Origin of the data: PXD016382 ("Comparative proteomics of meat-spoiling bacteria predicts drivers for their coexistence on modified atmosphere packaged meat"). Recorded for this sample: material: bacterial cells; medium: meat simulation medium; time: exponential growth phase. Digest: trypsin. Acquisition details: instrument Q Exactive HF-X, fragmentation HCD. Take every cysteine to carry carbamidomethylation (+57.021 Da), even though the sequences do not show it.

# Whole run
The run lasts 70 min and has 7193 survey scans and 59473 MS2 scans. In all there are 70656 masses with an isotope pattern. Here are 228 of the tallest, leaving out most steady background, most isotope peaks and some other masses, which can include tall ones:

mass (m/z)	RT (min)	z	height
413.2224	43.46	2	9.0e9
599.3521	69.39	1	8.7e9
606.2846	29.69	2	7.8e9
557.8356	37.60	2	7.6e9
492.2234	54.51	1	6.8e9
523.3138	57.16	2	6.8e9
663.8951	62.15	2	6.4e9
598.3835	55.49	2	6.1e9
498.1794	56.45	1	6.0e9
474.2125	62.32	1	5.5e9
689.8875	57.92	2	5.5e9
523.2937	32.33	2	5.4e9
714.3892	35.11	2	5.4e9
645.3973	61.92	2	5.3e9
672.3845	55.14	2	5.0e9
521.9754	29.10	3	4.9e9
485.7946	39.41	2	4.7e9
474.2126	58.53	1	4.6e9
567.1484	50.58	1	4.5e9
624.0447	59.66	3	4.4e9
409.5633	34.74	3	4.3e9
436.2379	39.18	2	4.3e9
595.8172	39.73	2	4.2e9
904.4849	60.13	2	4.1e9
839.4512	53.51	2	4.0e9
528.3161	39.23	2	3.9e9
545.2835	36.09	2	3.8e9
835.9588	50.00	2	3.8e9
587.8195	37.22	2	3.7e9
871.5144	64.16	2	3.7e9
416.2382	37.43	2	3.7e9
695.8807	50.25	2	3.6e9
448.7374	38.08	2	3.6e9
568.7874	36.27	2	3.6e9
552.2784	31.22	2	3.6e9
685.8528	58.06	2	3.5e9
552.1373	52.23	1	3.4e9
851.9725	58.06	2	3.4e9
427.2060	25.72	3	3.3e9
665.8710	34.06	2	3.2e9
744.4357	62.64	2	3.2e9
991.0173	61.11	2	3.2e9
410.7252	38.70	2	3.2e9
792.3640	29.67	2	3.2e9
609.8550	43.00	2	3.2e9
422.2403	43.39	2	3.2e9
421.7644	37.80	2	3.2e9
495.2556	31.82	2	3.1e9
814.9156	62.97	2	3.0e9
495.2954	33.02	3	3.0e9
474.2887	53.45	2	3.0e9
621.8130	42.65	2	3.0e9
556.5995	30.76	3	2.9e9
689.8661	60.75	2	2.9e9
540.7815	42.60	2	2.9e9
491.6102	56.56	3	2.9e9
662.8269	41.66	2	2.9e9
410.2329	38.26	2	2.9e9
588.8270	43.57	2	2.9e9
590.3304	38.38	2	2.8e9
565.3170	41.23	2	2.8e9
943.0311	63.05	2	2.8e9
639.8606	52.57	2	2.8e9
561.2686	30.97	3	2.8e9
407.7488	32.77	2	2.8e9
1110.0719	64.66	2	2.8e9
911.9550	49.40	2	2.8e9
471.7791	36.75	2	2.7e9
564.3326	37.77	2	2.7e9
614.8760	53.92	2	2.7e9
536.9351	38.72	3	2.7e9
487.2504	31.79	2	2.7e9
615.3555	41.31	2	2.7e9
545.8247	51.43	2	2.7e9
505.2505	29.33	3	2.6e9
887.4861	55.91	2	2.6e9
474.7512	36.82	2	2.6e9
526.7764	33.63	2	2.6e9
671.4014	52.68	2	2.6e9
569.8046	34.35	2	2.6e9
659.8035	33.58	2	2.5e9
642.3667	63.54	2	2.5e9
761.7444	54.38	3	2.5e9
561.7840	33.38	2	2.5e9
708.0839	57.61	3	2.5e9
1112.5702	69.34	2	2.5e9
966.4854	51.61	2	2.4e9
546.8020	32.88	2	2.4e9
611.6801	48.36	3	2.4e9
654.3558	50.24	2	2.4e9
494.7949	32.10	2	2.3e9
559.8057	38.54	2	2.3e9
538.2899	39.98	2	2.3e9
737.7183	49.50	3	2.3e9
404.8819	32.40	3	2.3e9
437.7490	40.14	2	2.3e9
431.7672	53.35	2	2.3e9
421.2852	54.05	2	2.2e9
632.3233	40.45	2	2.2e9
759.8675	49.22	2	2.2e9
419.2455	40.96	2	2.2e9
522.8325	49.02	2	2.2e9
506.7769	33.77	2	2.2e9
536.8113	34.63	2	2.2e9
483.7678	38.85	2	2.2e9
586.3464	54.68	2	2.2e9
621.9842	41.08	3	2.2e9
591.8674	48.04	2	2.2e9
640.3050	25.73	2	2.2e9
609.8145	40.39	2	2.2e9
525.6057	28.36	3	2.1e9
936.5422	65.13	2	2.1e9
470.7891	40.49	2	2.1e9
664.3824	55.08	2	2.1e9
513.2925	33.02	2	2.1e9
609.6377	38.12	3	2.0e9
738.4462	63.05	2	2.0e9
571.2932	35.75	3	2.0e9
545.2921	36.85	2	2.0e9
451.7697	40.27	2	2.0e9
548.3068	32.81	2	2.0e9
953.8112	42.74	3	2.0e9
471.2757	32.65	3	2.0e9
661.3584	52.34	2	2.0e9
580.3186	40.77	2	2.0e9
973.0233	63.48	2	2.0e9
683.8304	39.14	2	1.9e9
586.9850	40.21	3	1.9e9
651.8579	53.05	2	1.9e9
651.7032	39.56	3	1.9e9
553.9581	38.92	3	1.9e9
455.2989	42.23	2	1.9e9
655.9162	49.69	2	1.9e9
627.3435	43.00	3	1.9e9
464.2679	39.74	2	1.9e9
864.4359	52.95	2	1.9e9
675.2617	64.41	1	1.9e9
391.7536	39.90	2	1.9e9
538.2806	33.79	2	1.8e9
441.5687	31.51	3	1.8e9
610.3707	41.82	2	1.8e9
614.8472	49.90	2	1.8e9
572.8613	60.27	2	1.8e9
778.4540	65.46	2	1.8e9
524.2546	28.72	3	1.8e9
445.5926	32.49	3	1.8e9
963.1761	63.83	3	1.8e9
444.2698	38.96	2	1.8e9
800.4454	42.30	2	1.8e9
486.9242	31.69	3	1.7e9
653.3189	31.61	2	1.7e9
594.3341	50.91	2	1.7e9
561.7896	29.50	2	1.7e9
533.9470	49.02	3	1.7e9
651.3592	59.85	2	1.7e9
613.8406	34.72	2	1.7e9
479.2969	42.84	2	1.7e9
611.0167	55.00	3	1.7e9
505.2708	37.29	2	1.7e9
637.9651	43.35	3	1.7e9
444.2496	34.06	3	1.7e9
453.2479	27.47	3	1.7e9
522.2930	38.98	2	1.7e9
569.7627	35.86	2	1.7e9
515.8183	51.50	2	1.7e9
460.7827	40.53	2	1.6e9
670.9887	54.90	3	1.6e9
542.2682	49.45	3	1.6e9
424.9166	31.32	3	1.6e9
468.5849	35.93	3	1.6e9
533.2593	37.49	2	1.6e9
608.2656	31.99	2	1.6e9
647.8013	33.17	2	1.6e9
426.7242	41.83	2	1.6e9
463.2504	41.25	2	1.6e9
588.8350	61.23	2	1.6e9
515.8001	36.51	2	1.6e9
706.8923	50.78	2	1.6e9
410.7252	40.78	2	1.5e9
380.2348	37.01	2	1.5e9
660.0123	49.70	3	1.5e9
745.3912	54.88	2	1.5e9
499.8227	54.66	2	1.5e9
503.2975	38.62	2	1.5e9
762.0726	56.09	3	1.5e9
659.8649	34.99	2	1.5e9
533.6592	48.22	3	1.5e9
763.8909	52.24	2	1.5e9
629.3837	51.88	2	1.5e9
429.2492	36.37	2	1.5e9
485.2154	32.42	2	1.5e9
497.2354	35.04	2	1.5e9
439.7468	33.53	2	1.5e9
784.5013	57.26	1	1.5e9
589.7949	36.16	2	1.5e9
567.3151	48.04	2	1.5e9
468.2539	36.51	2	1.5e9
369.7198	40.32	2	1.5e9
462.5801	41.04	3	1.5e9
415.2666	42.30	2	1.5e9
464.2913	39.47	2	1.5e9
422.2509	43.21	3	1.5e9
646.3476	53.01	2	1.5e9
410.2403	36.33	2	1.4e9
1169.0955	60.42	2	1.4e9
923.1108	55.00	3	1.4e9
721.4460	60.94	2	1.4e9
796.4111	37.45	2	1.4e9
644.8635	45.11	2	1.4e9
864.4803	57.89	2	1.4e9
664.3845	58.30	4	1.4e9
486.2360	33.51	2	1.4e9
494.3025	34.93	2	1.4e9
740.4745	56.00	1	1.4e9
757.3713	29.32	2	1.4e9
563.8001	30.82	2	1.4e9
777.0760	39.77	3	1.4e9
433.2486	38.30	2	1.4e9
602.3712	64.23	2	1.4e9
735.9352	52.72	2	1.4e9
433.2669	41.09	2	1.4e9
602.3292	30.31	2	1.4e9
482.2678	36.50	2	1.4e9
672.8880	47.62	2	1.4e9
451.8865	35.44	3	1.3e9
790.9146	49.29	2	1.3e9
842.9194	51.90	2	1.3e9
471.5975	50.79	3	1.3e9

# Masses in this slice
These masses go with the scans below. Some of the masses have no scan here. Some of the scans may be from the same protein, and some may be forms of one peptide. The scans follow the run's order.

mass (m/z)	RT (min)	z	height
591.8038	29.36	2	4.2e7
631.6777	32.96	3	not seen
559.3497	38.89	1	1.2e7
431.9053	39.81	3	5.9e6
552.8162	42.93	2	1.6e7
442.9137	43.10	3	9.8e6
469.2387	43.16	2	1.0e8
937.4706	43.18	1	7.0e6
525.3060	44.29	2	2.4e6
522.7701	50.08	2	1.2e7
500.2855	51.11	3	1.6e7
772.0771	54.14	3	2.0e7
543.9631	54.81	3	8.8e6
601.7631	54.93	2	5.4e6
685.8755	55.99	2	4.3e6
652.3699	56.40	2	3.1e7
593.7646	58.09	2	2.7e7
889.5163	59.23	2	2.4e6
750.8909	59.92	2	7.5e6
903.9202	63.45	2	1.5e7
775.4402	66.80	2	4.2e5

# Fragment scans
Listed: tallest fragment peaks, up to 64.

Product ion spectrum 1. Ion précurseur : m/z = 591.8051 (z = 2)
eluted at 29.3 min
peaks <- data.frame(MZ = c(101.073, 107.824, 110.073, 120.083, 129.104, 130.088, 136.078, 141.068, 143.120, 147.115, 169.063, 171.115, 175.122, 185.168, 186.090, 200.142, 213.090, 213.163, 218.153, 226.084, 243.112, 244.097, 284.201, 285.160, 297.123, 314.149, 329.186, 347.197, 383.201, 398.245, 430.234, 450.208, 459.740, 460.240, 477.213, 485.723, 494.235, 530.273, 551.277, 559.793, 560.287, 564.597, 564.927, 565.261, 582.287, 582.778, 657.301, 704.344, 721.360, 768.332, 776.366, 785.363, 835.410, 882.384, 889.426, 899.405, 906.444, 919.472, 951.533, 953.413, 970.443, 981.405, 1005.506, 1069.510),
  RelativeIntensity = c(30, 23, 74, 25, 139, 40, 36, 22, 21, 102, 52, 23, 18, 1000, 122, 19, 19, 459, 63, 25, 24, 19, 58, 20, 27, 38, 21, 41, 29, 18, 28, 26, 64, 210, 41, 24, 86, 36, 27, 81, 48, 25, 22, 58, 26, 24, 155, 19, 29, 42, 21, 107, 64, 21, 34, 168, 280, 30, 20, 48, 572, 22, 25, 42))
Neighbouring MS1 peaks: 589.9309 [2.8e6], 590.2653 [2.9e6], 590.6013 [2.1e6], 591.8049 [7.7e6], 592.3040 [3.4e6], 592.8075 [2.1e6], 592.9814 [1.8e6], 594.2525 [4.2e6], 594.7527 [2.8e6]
Best hit: LVANQYM(ox)EAK
Certainty: secure, 99%
Source protein: NADH:ubiquinone reductase (non-electrogenic) (CKN69_03465, A0A2R7ZTK3)
Fragment matches: 101.073 imm(Q) | 129.104 y1-H2O | 130.088 y1-NH3 | 136.078 imm(Y) | 143.120 int VA-CO | 147.115 y1 | 171.115 int VA | 185.168 a2 | 186.090 int AN | 200.142 y2-H2O | 213.163 b2 | 218.153 y2 | 243.112 int NQ | 284.201 b3 | 285.160 int VAN | 314.149 int ANQ | 329.186 y3-H2O | 347.197 y3 | 398.245 b4 | 430.234 y4-CH4SO | 450.208 y7++ | 477.213 y8-NH3++ | 485.723 y8++ | 494.235 y4 | 657.301 y5 | 721.360 y6-CH4SO | 768.332 y6-NH3 | 785.363 y6 | 835.410 y7-CH4SO | 882.384 y7-NH3 | 899.405 y7 | 906.444 y8-CH4SO | 953.413 y8-NH3 | 970.443 y8 | 1069.510 y9

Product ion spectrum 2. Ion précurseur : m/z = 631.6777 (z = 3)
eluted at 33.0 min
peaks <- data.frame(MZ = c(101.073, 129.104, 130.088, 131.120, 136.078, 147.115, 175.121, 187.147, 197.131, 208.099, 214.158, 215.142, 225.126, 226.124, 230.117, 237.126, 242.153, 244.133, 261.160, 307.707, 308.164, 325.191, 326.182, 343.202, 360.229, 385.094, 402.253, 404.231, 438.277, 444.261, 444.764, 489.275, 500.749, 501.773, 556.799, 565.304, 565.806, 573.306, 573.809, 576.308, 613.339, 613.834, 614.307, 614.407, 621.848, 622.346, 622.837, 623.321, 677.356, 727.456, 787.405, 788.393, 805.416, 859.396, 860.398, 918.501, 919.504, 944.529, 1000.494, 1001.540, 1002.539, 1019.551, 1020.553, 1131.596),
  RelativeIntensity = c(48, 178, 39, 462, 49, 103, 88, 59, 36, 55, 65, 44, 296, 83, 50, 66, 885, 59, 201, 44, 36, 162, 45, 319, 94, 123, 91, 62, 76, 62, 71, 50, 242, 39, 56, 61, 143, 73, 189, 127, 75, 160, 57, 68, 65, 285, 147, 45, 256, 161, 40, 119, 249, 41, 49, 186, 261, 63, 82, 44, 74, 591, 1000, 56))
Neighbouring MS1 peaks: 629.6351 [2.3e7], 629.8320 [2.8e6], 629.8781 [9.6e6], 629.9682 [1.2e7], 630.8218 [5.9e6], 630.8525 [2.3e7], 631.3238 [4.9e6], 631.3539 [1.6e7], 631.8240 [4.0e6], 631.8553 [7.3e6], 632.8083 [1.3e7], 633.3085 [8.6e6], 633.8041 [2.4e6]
Best hit: DKINQSYVGSGEPTLRK via the M+1 peak
Certainty: favoured, 70%
Source protein: DUF1433 domain-containing protein (CKN69_03860, A0A7Z8D0X6), if the peptide is right
Fragment matches: 101.073 imm(Q) | 129.104 y1-H2O | 130.088 y1-NH3 | 136.078 imm(Y) | 147.115 y1 | 226.124 b2-H2O | 244.133 b2 | 307.707 y5++ | 444.261 y8++ | 444.764 y8++ isotope | 614.407 y5 | 944.529 y9

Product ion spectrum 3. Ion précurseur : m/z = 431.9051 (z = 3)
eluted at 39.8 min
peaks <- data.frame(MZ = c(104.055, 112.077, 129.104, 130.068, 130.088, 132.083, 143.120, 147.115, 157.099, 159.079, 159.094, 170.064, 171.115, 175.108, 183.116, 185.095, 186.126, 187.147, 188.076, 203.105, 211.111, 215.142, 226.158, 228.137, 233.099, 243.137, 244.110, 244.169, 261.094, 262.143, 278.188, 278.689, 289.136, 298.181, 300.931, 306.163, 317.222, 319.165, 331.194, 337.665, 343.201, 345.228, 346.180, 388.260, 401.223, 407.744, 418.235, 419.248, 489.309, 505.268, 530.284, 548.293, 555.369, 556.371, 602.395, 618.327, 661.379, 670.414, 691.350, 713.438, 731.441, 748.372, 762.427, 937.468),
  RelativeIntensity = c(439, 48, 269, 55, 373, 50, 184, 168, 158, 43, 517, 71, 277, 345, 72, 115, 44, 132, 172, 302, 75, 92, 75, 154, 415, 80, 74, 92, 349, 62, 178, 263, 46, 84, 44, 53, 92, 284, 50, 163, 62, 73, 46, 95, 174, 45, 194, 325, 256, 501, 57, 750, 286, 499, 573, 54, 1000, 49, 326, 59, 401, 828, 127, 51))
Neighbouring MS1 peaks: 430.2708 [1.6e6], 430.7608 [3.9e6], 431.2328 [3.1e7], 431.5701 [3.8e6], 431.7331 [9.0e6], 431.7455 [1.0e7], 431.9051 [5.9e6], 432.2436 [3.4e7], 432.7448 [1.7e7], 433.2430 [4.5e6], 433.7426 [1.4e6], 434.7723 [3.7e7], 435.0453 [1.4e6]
Best hit: VAGKWWYGTPK via the M+1 peak
Certainty: favoured, 70%
Source protein: NADH:ubiquinone reductase (non-electrogenic) (CKN69_03465, A0A2R7ZTK3), if the peptide is right
Fragment matches: 129.104 y1-H2O | 130.088 y1-NH3 | 143.120 a2 | 147.115 y1 | 159.094 imm(W) | 171.115 b2 | 226.158 y2-H2O | 228.137 b3 | 244.169 y2 | 937.468 y7

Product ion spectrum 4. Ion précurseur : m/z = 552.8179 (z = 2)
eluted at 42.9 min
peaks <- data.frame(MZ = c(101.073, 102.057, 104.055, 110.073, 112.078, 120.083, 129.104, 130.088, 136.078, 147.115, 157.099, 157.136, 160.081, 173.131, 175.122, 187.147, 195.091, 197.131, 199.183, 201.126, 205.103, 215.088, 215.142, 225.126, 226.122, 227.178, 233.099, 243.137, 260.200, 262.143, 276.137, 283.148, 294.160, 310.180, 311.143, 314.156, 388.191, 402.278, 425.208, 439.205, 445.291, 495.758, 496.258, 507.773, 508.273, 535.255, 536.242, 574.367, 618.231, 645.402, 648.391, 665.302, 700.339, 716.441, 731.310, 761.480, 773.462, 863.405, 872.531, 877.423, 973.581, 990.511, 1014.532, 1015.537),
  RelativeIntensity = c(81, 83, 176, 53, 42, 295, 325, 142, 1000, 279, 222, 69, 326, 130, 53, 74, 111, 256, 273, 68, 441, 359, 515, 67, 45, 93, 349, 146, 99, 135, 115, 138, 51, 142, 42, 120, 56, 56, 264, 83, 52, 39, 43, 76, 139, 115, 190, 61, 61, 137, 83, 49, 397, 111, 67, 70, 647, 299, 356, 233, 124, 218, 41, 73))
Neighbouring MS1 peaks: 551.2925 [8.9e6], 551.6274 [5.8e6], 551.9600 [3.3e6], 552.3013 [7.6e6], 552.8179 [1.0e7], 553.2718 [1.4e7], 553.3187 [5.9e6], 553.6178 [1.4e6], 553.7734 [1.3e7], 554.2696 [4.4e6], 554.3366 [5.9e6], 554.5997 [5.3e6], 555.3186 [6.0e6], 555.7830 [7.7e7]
Best hit: MTVGAANSLLK
Certainty: secure, 99%
Source protein: DNA polymerase III subunit delta (holB, A0AAW8R9U1)
Fragment matches: 104.055 imm(M) | 129.104 y1-H2O | 130.088 y1-NH3 | 147.115 y1 | 205.103 a2 | 215.088 b2-H2O | 233.099 b2 | 260.200 y2 | 314.156 b3-H2O | 574.367 y5 | 645.402 y6 | 716.441 y7 | 773.462 y8 | 872.531 y9 | 973.581 y10

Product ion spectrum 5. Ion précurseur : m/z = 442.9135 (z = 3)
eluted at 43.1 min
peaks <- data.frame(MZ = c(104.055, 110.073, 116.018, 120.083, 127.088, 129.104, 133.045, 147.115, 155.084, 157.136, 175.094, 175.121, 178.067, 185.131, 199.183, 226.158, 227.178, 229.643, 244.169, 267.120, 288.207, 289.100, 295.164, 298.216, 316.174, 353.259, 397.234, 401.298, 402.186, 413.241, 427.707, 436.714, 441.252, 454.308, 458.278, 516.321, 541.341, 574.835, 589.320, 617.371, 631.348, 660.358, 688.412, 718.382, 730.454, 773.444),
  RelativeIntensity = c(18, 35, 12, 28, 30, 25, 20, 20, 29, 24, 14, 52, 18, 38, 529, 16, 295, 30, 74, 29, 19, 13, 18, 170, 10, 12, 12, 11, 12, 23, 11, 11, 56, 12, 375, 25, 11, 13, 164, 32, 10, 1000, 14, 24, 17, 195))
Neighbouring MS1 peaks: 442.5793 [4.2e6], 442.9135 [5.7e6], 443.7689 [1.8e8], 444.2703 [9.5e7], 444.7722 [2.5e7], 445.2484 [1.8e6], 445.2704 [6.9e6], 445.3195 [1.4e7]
Best hit: CQLVHFSPLPK via the M+1 peak
Certainty: probable, 90%
Source protein: DNA polymerase III subunit delta (holB, A0AAW8R9U1)
Fragment matches: 110.073 imm(H) | 120.083 imm(F) | 129.104 y1-H2O | 133.045 a1 | 147.115 y1 | 226.158 y2-H2O | 244.169 y2 | 289.100 b2 | 402.186 b3 | 413.241 y7++ | 427.707 b7-H2O++ | 436.714 b7++ | 454.308 y4 | 541.341 y5 | 574.835 y10-NH3++ | 688.412 y6

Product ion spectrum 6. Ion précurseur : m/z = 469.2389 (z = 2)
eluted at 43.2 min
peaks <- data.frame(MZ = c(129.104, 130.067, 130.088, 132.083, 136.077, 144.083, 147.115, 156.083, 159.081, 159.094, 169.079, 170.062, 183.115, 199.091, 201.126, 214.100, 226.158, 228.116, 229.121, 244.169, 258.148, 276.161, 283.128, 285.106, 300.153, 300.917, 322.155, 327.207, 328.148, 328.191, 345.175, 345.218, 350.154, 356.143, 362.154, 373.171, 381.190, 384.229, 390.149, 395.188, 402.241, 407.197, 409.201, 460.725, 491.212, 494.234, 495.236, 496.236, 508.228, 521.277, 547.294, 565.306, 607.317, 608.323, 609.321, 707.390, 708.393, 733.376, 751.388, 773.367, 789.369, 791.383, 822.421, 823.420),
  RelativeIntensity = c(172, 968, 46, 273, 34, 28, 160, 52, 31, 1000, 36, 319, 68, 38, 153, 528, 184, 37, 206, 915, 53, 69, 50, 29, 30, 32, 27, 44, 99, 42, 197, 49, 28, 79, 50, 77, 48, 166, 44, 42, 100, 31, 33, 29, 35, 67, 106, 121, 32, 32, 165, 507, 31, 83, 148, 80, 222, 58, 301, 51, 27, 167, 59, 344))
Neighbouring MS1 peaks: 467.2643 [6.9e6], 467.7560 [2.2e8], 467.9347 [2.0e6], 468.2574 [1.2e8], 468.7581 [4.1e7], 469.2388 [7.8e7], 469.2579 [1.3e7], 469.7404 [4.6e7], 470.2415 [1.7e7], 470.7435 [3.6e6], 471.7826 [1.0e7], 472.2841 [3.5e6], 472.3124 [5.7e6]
Best hit: WWYGTPK
Certainty: secure, 99%
Source protein: NADH:ubiquinone reductase (non-electrogenic) (CKN69_03465, A0A2R7ZTK3)
Fragment matches: 129.104 y1-H2O | 130.088 y1-NH3 | 136.077 imm(Y) | 147.115 y1 | 159.094 imm(W) | 226.158 y2-H2O | 244.169 y2 | 327.207 y3-H2O | 328.191 y3-NH3 | 345.175 a2 | 345.218 y3 | 350.154 int WY | 373.171 b2 | 384.229 y4-H2O | 402.241 y4 | 460.725 prec-NH3++ | 508.228 int WYGT | 547.294 y5-H2O | 565.306 y5 | 733.376 y6-H2O | 751.388 y6

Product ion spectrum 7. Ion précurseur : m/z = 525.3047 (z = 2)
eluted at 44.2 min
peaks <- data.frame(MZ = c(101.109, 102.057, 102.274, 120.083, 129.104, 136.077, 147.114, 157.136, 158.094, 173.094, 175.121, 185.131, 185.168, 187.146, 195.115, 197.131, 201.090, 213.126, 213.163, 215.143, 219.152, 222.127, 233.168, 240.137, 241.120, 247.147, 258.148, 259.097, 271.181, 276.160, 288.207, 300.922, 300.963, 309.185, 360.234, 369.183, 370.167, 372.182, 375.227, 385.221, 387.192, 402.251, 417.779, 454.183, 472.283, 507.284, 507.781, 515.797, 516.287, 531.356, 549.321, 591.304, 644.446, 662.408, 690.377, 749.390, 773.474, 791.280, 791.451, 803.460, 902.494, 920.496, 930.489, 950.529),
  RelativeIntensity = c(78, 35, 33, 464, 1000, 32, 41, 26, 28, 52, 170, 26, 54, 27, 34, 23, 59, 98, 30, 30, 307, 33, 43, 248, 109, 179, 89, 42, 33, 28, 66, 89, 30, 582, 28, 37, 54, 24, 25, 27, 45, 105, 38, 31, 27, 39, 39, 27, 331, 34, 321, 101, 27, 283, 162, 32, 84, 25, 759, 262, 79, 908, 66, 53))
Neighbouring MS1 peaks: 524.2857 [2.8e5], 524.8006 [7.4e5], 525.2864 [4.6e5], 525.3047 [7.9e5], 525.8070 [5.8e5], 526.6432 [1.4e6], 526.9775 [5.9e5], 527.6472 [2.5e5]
Best hit: VFIVTDVEK
Certainty: secure, 99%
Source protein: DNA polymerase III subunit delta (holB, A0AAW8R9U1)
Fragment matches: 101.109 imm(K) | 102.057 imm(E) | 120.083 imm(F) | 129.104 y1-H2O | 147.114 y1 | 219.152 a2 | 247.147 b2 | 258.148 y2-H2O | 276.160 y2 | 360.234 b3 | 375.227 y3 | 591.304 y5 | 690.377 y6 | 803.460 y7 | 950.529 y8

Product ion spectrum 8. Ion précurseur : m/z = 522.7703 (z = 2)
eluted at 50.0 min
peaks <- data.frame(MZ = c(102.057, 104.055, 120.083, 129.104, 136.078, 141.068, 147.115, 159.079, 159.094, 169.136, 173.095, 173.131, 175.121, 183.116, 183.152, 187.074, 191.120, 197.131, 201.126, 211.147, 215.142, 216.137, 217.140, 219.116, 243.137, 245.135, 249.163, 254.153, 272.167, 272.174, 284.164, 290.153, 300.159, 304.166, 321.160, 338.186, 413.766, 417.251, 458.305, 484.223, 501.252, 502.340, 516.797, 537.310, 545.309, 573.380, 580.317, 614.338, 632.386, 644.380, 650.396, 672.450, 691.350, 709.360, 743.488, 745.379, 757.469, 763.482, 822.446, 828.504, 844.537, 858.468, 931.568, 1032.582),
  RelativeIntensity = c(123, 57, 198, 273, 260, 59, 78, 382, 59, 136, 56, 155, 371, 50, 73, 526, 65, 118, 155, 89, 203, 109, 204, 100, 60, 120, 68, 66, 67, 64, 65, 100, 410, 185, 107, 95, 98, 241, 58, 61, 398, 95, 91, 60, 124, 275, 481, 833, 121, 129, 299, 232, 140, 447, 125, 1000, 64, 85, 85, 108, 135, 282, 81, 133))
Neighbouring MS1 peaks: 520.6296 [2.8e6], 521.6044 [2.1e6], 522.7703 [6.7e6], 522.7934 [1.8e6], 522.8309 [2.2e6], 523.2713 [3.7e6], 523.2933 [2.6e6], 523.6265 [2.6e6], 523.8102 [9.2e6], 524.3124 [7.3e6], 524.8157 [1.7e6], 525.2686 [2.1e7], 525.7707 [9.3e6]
Best hit: DALMLYYR
Certainty: secure, 99%
Source protein: DNA polymerase III subunit delta (holB, A0AAW8R9U1)
Fragment matches: 104.055 imm(M) | 136.078 imm(Y) | 159.079 a2 | 175.121 y1 | 187.074 b2 | 217.140 int LM-CO | 245.135 int LM | 272.167 a3 | 300.159 b3 | 321.160 y2-NH3 | 338.186 y2 | 484.223 y3-NH3 | 501.252 y3 | 614.338 y4 | 745.379 y5 | 858.468 y6

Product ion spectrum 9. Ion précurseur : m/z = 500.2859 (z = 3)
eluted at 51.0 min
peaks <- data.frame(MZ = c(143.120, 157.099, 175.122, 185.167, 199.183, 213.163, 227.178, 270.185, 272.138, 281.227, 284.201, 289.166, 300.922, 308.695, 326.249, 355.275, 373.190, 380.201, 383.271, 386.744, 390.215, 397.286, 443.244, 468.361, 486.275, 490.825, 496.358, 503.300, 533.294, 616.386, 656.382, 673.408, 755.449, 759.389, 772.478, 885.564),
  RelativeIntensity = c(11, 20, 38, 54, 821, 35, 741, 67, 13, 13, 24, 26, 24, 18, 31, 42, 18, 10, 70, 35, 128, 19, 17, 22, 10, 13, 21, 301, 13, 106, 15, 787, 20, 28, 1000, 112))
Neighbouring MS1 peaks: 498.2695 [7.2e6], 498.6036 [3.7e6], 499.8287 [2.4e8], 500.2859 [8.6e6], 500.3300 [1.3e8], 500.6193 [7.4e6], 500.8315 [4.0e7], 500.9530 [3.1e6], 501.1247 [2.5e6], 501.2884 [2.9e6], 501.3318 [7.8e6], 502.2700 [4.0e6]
Best hit: KLAWLQPELMNR
Certainty: probable, 90%
Source protein: DNA polymerase III subunit delta (holB, A0AAW8R9U1)
Fragment matches: 175.122 y1 | 272.138 y2-NH3 | 289.166 y2 | 380.201 y6++ | 533.294 y4 | 759.389 y6
Further peaks fit a co-eluting peptide: ILVGILTNR [z=2] - 227.178 b2 | 326.249 b3 | 383.271 b4 | 390.215 y3 | 496.358 b5 | 503.300 y4 | 616.386 y5 | 673.408 y6 | 772.478 y7 | 885.564 y8

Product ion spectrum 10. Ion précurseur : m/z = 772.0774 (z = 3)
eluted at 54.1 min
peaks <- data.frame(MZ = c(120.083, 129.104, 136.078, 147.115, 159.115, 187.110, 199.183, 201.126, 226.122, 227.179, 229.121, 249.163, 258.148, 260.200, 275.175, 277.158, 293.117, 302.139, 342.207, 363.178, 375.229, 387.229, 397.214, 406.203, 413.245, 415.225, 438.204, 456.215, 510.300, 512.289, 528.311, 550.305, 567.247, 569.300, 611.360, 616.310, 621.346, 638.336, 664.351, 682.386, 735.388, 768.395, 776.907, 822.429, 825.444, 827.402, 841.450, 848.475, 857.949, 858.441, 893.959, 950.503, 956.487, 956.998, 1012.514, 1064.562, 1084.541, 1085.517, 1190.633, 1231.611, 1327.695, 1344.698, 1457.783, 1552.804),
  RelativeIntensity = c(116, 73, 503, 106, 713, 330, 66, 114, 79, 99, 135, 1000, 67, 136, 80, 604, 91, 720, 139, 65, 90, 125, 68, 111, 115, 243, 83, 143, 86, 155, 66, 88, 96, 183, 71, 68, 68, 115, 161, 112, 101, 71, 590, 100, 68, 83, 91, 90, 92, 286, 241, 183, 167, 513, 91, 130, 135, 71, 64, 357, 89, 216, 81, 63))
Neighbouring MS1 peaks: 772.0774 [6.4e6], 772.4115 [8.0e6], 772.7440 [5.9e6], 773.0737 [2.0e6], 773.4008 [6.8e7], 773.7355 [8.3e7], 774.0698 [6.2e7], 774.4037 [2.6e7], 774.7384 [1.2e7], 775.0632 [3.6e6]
Best hit: SVDLLAYPQHQDVLNAFQQK
Certainty: secure, 99%
Source protein: a variant or close relative of DNA polymerase III subunit delta (holB, A0AAW8R9U1)
Fragment matches: 120.083 imm(F) | 129.104 y1-H2O | 136.078 imm(Y) | 147.115 y1 | 159.115 a2 | 187.110 b2 | 199.183 int LL-CO | 201.126 int DL-CO | 226.122 int PQ | 227.179 int LL | 229.121 int DL | 258.148 y2-NH3 | 275.175 y2 | 302.139 b3 | 342.207 int DLL | 387.229 a4 | 397.214 b4-H2O | 413.245 int DLLA | 415.225 b4 | 510.300 b5-H2O | 528.311 b5 | 550.305 y4 | 621.346 y5 | 664.351 y11++ | 735.388 y6 | 768.395 y13-NH3++ | 776.907 y13++ | 841.450 b8-H2O | 848.475 y7 | 858.441 y14++ | 893.959 y15++ | 950.503 y16++ | 1064.562 y18++ | 1190.633 y10 | 1327.695 y11 | 1552.804 y13

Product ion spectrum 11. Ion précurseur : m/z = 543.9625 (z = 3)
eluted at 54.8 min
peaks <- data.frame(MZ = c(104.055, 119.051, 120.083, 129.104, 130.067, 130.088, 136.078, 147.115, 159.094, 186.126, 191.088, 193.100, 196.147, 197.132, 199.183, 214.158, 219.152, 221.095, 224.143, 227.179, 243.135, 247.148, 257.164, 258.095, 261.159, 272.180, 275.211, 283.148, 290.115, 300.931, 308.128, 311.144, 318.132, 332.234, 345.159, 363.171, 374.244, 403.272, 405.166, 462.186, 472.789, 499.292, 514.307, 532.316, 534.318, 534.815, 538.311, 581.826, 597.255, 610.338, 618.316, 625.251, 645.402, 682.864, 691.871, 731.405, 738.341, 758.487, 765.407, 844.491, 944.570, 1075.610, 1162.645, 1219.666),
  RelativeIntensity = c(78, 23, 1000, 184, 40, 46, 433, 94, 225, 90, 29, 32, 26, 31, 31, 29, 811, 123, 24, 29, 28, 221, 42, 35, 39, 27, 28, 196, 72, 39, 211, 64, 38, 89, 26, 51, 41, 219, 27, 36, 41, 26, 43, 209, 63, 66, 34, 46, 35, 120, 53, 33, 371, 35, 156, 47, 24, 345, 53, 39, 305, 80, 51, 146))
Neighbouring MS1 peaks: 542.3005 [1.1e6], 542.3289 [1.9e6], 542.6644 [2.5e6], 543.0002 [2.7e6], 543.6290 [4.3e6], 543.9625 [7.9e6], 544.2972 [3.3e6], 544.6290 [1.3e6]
Best hit: VFYGSMWLLEAGKK via the M+1 peak
Certainty: secure, 99%
Source protein: NADH:ubiquinone reductase (non-electrogenic) (CKN69_03465, A0A2R7ZTK3)
Fragment matches: 104.055 imm(M) | 120.083 imm(F) | 129.104 y1-H2O | 130.088 y1-NH3 | 136.078 imm(Y) | 147.115 y1 | 159.094 imm(W) | 186.126 int GK | 193.100 int YG-CO | 199.183 int LL-CO | 219.152 a2 | 221.095 int YG | 227.179 int LL | 243.135 int LE | 247.148 b2 | 257.164 int AGK | 275.211 y2 | 283.148 int FY-CO | 308.128 int YGS | 311.144 int FY | 318.132 int MW | 332.234 y3 | 403.272 y4 | 405.166 int SMW | 462.186 int GSMW | 472.789 y8++ | 514.307 y5-H2O | 532.316 y5 | 538.311 y9++ | 581.826 y10++ | 610.338 y11++ | 645.402 y6 | 682.864 y12-H2O++ | 691.871 y12++ | 758.487 y7 | 765.407 y13++ | 944.570 y8 | 1075.610 y9 | 1162.645 y10 | 1219.666 y11

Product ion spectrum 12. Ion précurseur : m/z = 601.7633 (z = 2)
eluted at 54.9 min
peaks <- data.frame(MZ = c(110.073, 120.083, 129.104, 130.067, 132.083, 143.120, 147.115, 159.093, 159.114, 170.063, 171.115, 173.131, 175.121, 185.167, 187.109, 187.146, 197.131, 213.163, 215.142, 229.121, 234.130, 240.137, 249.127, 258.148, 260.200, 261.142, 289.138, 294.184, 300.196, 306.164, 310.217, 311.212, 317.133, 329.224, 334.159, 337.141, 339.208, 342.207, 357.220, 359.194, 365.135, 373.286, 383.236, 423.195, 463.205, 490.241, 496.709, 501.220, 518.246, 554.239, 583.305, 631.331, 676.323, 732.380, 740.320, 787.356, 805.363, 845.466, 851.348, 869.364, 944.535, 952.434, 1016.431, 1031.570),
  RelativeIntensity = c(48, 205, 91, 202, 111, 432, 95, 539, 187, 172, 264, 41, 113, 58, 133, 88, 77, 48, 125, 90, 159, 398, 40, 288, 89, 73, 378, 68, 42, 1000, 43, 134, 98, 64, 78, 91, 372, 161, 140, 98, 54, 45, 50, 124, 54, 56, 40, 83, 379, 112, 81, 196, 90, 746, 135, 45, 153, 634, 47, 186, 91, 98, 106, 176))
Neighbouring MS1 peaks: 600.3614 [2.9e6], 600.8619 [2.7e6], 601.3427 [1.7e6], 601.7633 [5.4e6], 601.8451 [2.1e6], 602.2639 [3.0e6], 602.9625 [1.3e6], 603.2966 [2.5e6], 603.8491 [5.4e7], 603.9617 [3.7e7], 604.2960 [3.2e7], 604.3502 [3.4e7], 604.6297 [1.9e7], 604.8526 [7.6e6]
Best hit: WFEWMM(ox)EK
Certainty: probable, 95%
Source protein: NADH:ubiquinone reductase (non-electrogenic) (CKN69_03465, A0A2R7ZTK3)
Fragment matches: 120.083 imm(F) | 129.104 y1-H2O | 147.115 y1 | 159.093 imm(W) | 258.148 y2-H2O | 306.164 a2 | 334.159 b2 | 423.195 y3 | 463.205 b3 | 490.241 y4-CH4SO | 554.239 y4 | 676.323 y5-CH4SO | 740.320 y5 | 805.363 y6-CH4SO | 851.348 y6-H2O | 869.364 y6 | 952.434 y7-CH4SO | 1016.431 y7
Further peaks fit a co-eluting peptide: GISVITLPDMR [z=2] - 171.115 b2 | 175.121 y1 | 357.220 b4 | 518.246 y4 | 631.331 y5 | 732.380 y6 | 845.466 y7 | 944.535 y8 | 1031.570 y9

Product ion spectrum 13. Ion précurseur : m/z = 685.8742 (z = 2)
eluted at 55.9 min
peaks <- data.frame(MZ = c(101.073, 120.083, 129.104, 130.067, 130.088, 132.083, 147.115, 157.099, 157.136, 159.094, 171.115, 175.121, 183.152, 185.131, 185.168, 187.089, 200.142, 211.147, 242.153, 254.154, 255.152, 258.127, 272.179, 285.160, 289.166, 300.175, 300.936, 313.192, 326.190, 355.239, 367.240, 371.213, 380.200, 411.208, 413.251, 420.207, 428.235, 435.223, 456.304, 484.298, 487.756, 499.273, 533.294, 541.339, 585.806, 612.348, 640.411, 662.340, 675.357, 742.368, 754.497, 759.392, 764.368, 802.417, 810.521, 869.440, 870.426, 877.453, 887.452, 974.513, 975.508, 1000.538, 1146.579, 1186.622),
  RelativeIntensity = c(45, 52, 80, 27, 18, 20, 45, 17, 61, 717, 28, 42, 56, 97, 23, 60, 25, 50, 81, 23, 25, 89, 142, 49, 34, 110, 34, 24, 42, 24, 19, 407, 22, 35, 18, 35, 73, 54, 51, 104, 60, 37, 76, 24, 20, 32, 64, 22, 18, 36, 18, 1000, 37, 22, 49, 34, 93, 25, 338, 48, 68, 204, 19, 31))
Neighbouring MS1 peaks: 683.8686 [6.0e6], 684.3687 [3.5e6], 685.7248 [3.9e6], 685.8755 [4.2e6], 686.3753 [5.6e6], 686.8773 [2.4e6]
Relative to scan 9, the neutral mass is about 128.10 Da lighter. The peaks in common include scan 9's y1, y2, y4, y6 and y6++.
Best hit: LAWLQPELMNR
Certainty: secure, 99%
Source protein: DNA polymerase III subunit delta (holB, A0AAW8R9U1)
Fragment matches: 101.073 imm(Q) | 157.136 a2 | 159.094 imm(W) | 175.121 y1 | 185.131 b2 | 242.153 int LQ | 258.127 int AW | 272.179 int WL-CO | 289.166 y2 | 300.175 int WL | 371.213 b3 | 380.200 y6++ | 420.207 y3 | 428.235 int WLQ | 435.223 y7-H2O++ | 456.304 a4 | 484.298 b4 | 499.273 int AWLQ | 533.294 y4 | 662.340 y5 | 742.368 y6-NH3 | 759.392 y6 | 869.440 y7-H2O | 870.426 y7-NH3 | 887.452 y7 | 1000.538 y8 | 1186.622 y9

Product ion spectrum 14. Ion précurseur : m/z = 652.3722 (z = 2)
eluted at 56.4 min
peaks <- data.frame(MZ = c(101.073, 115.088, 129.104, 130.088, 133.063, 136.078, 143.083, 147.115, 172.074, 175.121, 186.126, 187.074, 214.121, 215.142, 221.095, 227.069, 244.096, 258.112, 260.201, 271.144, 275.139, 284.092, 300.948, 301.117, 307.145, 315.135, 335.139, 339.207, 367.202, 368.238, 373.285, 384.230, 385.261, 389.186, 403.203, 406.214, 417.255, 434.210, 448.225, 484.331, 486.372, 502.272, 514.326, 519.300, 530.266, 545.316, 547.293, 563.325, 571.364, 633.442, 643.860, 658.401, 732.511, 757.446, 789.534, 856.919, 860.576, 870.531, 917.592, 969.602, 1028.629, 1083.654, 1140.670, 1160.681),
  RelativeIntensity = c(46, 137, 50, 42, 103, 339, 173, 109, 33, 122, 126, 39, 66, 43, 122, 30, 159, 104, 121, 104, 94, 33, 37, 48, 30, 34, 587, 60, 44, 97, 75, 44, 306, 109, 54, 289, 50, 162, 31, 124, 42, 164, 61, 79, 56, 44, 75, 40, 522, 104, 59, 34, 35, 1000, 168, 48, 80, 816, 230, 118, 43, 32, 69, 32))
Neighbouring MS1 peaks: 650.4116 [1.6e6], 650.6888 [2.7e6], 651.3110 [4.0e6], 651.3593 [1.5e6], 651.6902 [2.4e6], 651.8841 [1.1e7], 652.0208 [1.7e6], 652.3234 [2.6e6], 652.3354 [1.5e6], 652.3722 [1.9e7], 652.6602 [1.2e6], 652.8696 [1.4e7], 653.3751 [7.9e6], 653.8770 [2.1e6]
Best hit: YGNVLWSVPLR
Certainty: secure, 99%
Source protein: NADH:ubiquinone reductase (non-electrogenic) (CKN69_03465, A0A2R7ZTK3)
Fragment matches: 136.078 imm(Y) | 172.074 int GN | 175.121 y1 | 186.126 int NV-CO | 214.121 int NV | 221.095 b2 | 271.144 int GNV | 307.145 a3 | 335.139 b3 | 368.238 y3-NH3 | 384.230 int GNVL | 385.261 y3 | 406.214 a4 | 434.210 b4 | 484.331 y4 | 519.300 a5 | 530.266 b5-NH3 | 547.293 b5 | 571.364 y5 | 643.860 prec-NH3++ | 757.446 y6 | 870.531 y7 | 969.602 y8 | 1083.654 y9 | 1140.670 y10
Further peaks fit a co-eluting peptide: AADQGAGVFLIIK [z=2] - 143.083 b2 | 147.115 y1 | 258.112 b3 | 260.201 y2 | 373.285 y3 | 486.372 y4 | 633.442 y5 | 732.511 y6 | 789.534 y7 | 860.576 y8 | 917.592 y9 | 1160.681 y11

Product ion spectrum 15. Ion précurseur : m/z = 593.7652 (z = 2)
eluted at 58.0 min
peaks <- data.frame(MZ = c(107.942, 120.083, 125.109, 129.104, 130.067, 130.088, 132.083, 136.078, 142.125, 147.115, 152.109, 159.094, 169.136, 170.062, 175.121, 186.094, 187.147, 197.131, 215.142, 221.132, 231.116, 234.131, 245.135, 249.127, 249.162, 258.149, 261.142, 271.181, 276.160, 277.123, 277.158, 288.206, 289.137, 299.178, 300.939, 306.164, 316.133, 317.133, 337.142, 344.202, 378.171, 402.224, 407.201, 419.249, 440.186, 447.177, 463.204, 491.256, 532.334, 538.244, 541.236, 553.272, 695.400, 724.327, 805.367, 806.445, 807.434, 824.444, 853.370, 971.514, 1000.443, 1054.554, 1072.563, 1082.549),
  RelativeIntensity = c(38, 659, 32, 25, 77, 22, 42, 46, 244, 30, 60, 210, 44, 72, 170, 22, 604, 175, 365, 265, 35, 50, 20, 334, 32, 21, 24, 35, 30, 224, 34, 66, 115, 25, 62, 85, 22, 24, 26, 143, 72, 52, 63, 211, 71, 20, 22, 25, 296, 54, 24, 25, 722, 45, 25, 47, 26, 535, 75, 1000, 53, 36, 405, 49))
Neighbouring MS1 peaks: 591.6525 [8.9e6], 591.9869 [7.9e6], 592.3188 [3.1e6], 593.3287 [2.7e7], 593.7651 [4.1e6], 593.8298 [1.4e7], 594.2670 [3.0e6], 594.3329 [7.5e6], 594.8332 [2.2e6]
Against scan 12, the neutral mass is about 16.00 Da lighter. Shared peaks include scan 12's b3 and y1. Shifted by that mass: scan 12's y3 to 407.201, y4 to 538.244, y5 to 724.327, y6 to 853.370, y7 to 1000.443.
Best hit: WFEWMMEK
Certainty: secure, 99%
Source protein: NADH:ubiquinone reductase (non-electrogenic) (CKN69_03465, A0A2R7ZTK3)
Fragment matches: 120.083 imm(F) | 129.104 y1-H2O | 130.088 y1-NH3 | 147.115 y1 | 159.094 imm(W) | 258.149 y2-H2O | 276.160 y2 | 306.164 a2 | 407.201 y3 | 463.204 b3 | 538.244 y4 | 724.327 y5 | 853.370 y6 | 1000.443 y7
Further peaks fit a co-eluting peptide: ITFEYIMLR [z=2] - 175.121 y1 | 215.142 b2 | 288.206 y2 | 419.249 y3 | 491.256 b4 | 532.334 y4 | 695.400 y5 | 824.444 y6 | 971.514 y7 | 1072.563 y8

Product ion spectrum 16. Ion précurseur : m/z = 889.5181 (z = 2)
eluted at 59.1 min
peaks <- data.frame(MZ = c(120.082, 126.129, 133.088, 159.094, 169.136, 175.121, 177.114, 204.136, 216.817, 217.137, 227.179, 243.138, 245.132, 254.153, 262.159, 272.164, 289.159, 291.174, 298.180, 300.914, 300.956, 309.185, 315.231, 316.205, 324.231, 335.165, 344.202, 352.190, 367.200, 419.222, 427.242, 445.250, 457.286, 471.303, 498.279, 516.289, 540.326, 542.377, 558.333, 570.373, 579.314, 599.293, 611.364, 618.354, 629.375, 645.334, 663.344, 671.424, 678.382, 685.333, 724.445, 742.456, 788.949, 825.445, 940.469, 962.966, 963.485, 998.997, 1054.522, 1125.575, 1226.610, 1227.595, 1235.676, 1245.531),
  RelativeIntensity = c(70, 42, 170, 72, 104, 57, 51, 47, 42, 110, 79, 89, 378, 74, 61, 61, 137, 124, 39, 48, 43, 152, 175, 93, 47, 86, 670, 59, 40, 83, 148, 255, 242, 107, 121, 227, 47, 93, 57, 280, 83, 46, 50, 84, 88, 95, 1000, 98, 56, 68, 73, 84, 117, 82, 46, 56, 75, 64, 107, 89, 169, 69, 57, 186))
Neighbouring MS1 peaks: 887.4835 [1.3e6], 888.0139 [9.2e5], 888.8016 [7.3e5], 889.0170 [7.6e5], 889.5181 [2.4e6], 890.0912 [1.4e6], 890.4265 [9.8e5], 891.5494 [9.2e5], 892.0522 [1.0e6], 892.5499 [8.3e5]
Best hit: no reliable match

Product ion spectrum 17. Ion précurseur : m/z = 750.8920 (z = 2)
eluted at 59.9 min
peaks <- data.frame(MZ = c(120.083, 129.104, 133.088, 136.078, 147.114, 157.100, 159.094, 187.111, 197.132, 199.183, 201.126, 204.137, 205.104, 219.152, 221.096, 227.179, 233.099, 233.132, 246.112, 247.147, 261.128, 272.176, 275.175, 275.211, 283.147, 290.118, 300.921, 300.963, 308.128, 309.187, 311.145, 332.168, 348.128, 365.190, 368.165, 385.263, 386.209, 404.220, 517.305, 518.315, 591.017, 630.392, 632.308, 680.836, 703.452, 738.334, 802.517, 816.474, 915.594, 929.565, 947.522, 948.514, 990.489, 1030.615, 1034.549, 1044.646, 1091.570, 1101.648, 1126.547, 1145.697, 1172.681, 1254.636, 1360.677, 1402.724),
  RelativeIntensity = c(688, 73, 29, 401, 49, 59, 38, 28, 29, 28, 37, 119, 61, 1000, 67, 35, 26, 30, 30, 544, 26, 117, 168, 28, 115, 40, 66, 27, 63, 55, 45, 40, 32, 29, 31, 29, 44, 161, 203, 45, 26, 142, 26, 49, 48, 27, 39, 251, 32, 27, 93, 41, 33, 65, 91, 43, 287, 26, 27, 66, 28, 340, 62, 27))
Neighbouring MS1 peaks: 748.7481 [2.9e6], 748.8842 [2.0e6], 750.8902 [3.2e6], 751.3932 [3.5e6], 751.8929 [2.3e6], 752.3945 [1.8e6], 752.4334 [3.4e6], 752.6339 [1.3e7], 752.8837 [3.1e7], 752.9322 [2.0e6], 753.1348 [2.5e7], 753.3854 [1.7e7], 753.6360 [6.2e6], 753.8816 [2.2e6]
Best hit: VFYGSMWLLEAGK
Certainty: secure, 99%
Source protein: NADH:ubiquinone reductase (non-electrogenic) (CKN69_03465, A0A2R7ZTK3)
Fragment matches: 120.083 imm(F) | 129.104 y1-H2O | 136.078 imm(Y) | 147.114 y1 | 159.094 imm(W) | 187.111 y2-NH3 | 199.183 int LL-CO | 204.137 y2 | 219.152 a2 | 221.096 int YG | 227.179 int LL | 247.147 b2 | 275.175 y3 | 283.147 int FY-CO | 290.118 int YGS-H2O | 308.128 int YGS | 311.145 int FY | 368.165 int FYG | 386.209 y4-H2O | 404.220 y4 | 517.305 y5 | 630.392 y6 | 816.474 y7 | 947.522 y8 | 1034.549 y9 | 1091.570 y10 | 1254.636 y11

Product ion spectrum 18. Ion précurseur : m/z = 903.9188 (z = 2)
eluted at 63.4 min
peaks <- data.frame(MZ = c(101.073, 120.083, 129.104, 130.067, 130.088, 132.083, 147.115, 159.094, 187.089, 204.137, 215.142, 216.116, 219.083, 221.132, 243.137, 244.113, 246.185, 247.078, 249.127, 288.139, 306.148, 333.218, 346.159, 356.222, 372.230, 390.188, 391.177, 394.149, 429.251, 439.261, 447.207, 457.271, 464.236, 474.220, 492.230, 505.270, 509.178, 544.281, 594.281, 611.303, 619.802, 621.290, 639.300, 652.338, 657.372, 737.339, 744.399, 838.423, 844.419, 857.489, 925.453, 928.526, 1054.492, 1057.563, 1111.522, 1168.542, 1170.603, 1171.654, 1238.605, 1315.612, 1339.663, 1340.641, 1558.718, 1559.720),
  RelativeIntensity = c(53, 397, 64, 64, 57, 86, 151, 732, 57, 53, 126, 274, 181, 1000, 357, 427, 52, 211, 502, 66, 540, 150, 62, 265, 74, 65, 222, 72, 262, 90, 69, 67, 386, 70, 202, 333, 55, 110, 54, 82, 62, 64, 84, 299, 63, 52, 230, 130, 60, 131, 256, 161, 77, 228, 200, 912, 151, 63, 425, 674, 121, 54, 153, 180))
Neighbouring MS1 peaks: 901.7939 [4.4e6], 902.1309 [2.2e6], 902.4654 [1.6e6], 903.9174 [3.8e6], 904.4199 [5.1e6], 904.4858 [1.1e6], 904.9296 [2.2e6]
Best hit: TFGWFGGESWFGDSVK
Certainty: secure, 99%
Source protein: NADH:ubiquinone reductase (non-electrogenic) (CKN69_03465, A0A2R7ZTK3)
Fragment matches: 120.083 imm(F) | 129.104 y1-H2O | 130.088 y1-NH3 | 147.115 y1 | 159.094 imm(W) | 216.116 int GW-CO | 221.132 a2 | 244.113 int GW | 246.185 y2 | 249.127 b2 | 288.139 b3-H2O | 306.148 b3 | 333.218 y3 | 464.236 a4 | 474.220 b4-H2O | 492.230 b4 | 505.270 y5 | 611.303 a5 | 621.290 b5-H2O | 639.300 b5 | 652.338 y6 | 838.423 y7 | 925.453 y8 | 1054.492 y9 | 1111.522 y10 | 1168.542 y11 | 1315.612 y12 | 1558.718 y14 | 1559.720 y14 isotope

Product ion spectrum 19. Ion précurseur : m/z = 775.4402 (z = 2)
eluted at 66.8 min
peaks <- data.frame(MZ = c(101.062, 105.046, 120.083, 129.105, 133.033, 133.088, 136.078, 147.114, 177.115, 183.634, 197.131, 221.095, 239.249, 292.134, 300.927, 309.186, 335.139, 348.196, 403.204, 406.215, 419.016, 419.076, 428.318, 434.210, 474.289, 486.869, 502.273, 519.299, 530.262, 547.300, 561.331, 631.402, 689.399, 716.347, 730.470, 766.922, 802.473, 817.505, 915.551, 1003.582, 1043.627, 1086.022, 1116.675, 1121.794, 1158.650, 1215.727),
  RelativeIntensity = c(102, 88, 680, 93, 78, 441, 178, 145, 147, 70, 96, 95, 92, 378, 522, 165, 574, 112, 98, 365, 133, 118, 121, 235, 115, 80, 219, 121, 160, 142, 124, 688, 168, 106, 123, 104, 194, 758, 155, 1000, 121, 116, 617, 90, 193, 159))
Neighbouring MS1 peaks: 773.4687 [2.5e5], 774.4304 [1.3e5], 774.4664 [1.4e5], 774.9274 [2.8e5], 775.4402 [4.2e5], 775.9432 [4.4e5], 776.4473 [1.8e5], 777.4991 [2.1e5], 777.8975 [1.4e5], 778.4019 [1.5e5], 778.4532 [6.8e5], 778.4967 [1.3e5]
Relative to scan 14, the neutral mass is about 246.14 Da heavier. The peaks in common include scan 14's b2, b3, b4 and b5. Moved by the same mass: scan 14's y3 to 631.402 (y5 here), y4 to 730.470 (y6 here), y5 to 817.505 (y7 here), y6 to 1003.582 (y8 here), y7 to 1116.675 (y9 here).
Best hit: YGNVLWSVPLRVF
Certainty: secure, 99%
Source protein: NADH:ubiquinone reductase (non-electrogenic) (CKN69_03465, A0A2R7ZTK3)
Fragment matches: 120.083 imm(F) | 136.078 imm(Y) | 197.131 int VP | 221.095 b2 | 335.139 b3 | 406.215 a4 | 434.210 b4 | 519.299 a5 | 530.262 b5-NH3 | 547.300 b5 | 631.402 y5 | 716.347 b6-NH3 | 730.470 y6 | 766.922 prec-NH3++ | 817.505 y7 | 1003.582 y8 | 1116.675 y9

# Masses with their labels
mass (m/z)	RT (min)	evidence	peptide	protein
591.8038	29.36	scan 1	LVANQYM(ox)EAK	NADH:ubiquinone reductase (non-electrogenic) (A0A2R7ZTK3)
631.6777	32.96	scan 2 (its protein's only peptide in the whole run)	DKINQSYVGSGEPTLRK via the M+1 peak (uncertain)	DUF1433 domain-containing protein (A0A7Z8D0X6), if the peptide is right (rests on one peptide)
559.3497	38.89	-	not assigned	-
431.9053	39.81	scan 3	VAGKWWYGTPK via the M+1 peak (uncertain)	NADH:ubiquinone reductase (non-electrogenic) (A0A2R7ZTK3), if the peptide is right
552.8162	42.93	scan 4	MTVGAANSLLK	holB
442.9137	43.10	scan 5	CQLVHFSPLPK via the M+1 peak	holB
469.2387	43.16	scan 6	WWYGTPK	NADH:ubiquinone reductase (non-electrogenic) (A0A2R7ZTK3)
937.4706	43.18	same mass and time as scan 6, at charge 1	WWYGTPK	NADH:ubiquinone reductase (non-electrogenic) (A0A2R7ZTK3)
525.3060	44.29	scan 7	VFIVTDVEK	holB
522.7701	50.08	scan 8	DALMLYYR	holB
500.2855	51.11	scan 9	KLAWLQPELMNR	holB
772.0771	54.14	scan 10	SVDLLAYPQHQDVLNAFQQK	a variant or close relative of holB
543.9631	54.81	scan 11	VFYGSMWLLEAGKK via the M+1 peak	NADH:ubiquinone reductase (non-electrogenic) (A0A2R7ZTK3)
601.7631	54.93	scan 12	WFEWMM(ox)EK	NADH:ubiquinone reductase (non-electrogenic) (A0A2R7ZTK3)
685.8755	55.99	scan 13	LAWLQPELMNR	holB
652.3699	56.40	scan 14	YGNVLWSVPLR	NADH:ubiquinone reductase (non-electrogenic) (A0A2R7ZTK3)
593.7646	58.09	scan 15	WFEWMMEK	NADH:ubiquinone reductase (non-electrogenic) (A0A2R7ZTK3)
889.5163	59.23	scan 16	not assigned	-
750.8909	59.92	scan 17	VFYGSMWLLEAGK	NADH:ubiquinone reductase (non-electrogenic) (A0A2R7ZTK3)
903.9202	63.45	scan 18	TFGWFGGESWFGDSVK	NADH:ubiquinone reductase (non-electrogenic) (A0A2R7ZTK3)
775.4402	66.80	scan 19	YGNVLWSVPLRVF	NADH:ubiquinone reductase (non-electrogenic) (A0A2R7ZTK3)

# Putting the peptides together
- Scans 1, 6, 11, 12, 14, 15, 17, 18 and 19: 8 peptides of NADH:ubiquinone reductase (non-electrogenic) (CKN69_03465, A0A2R7ZTK3). These scans cover residues 283-292, 421-461, 513-520 and 611-617 of its 623 residues. Scan 3 may belong here too.
- Scans 4, 5, 7, 8, 9, 10 and 13: 7 peptides of DNA polymerase III subunit delta (holB, A0AAW8R9U1) or of its close relatives.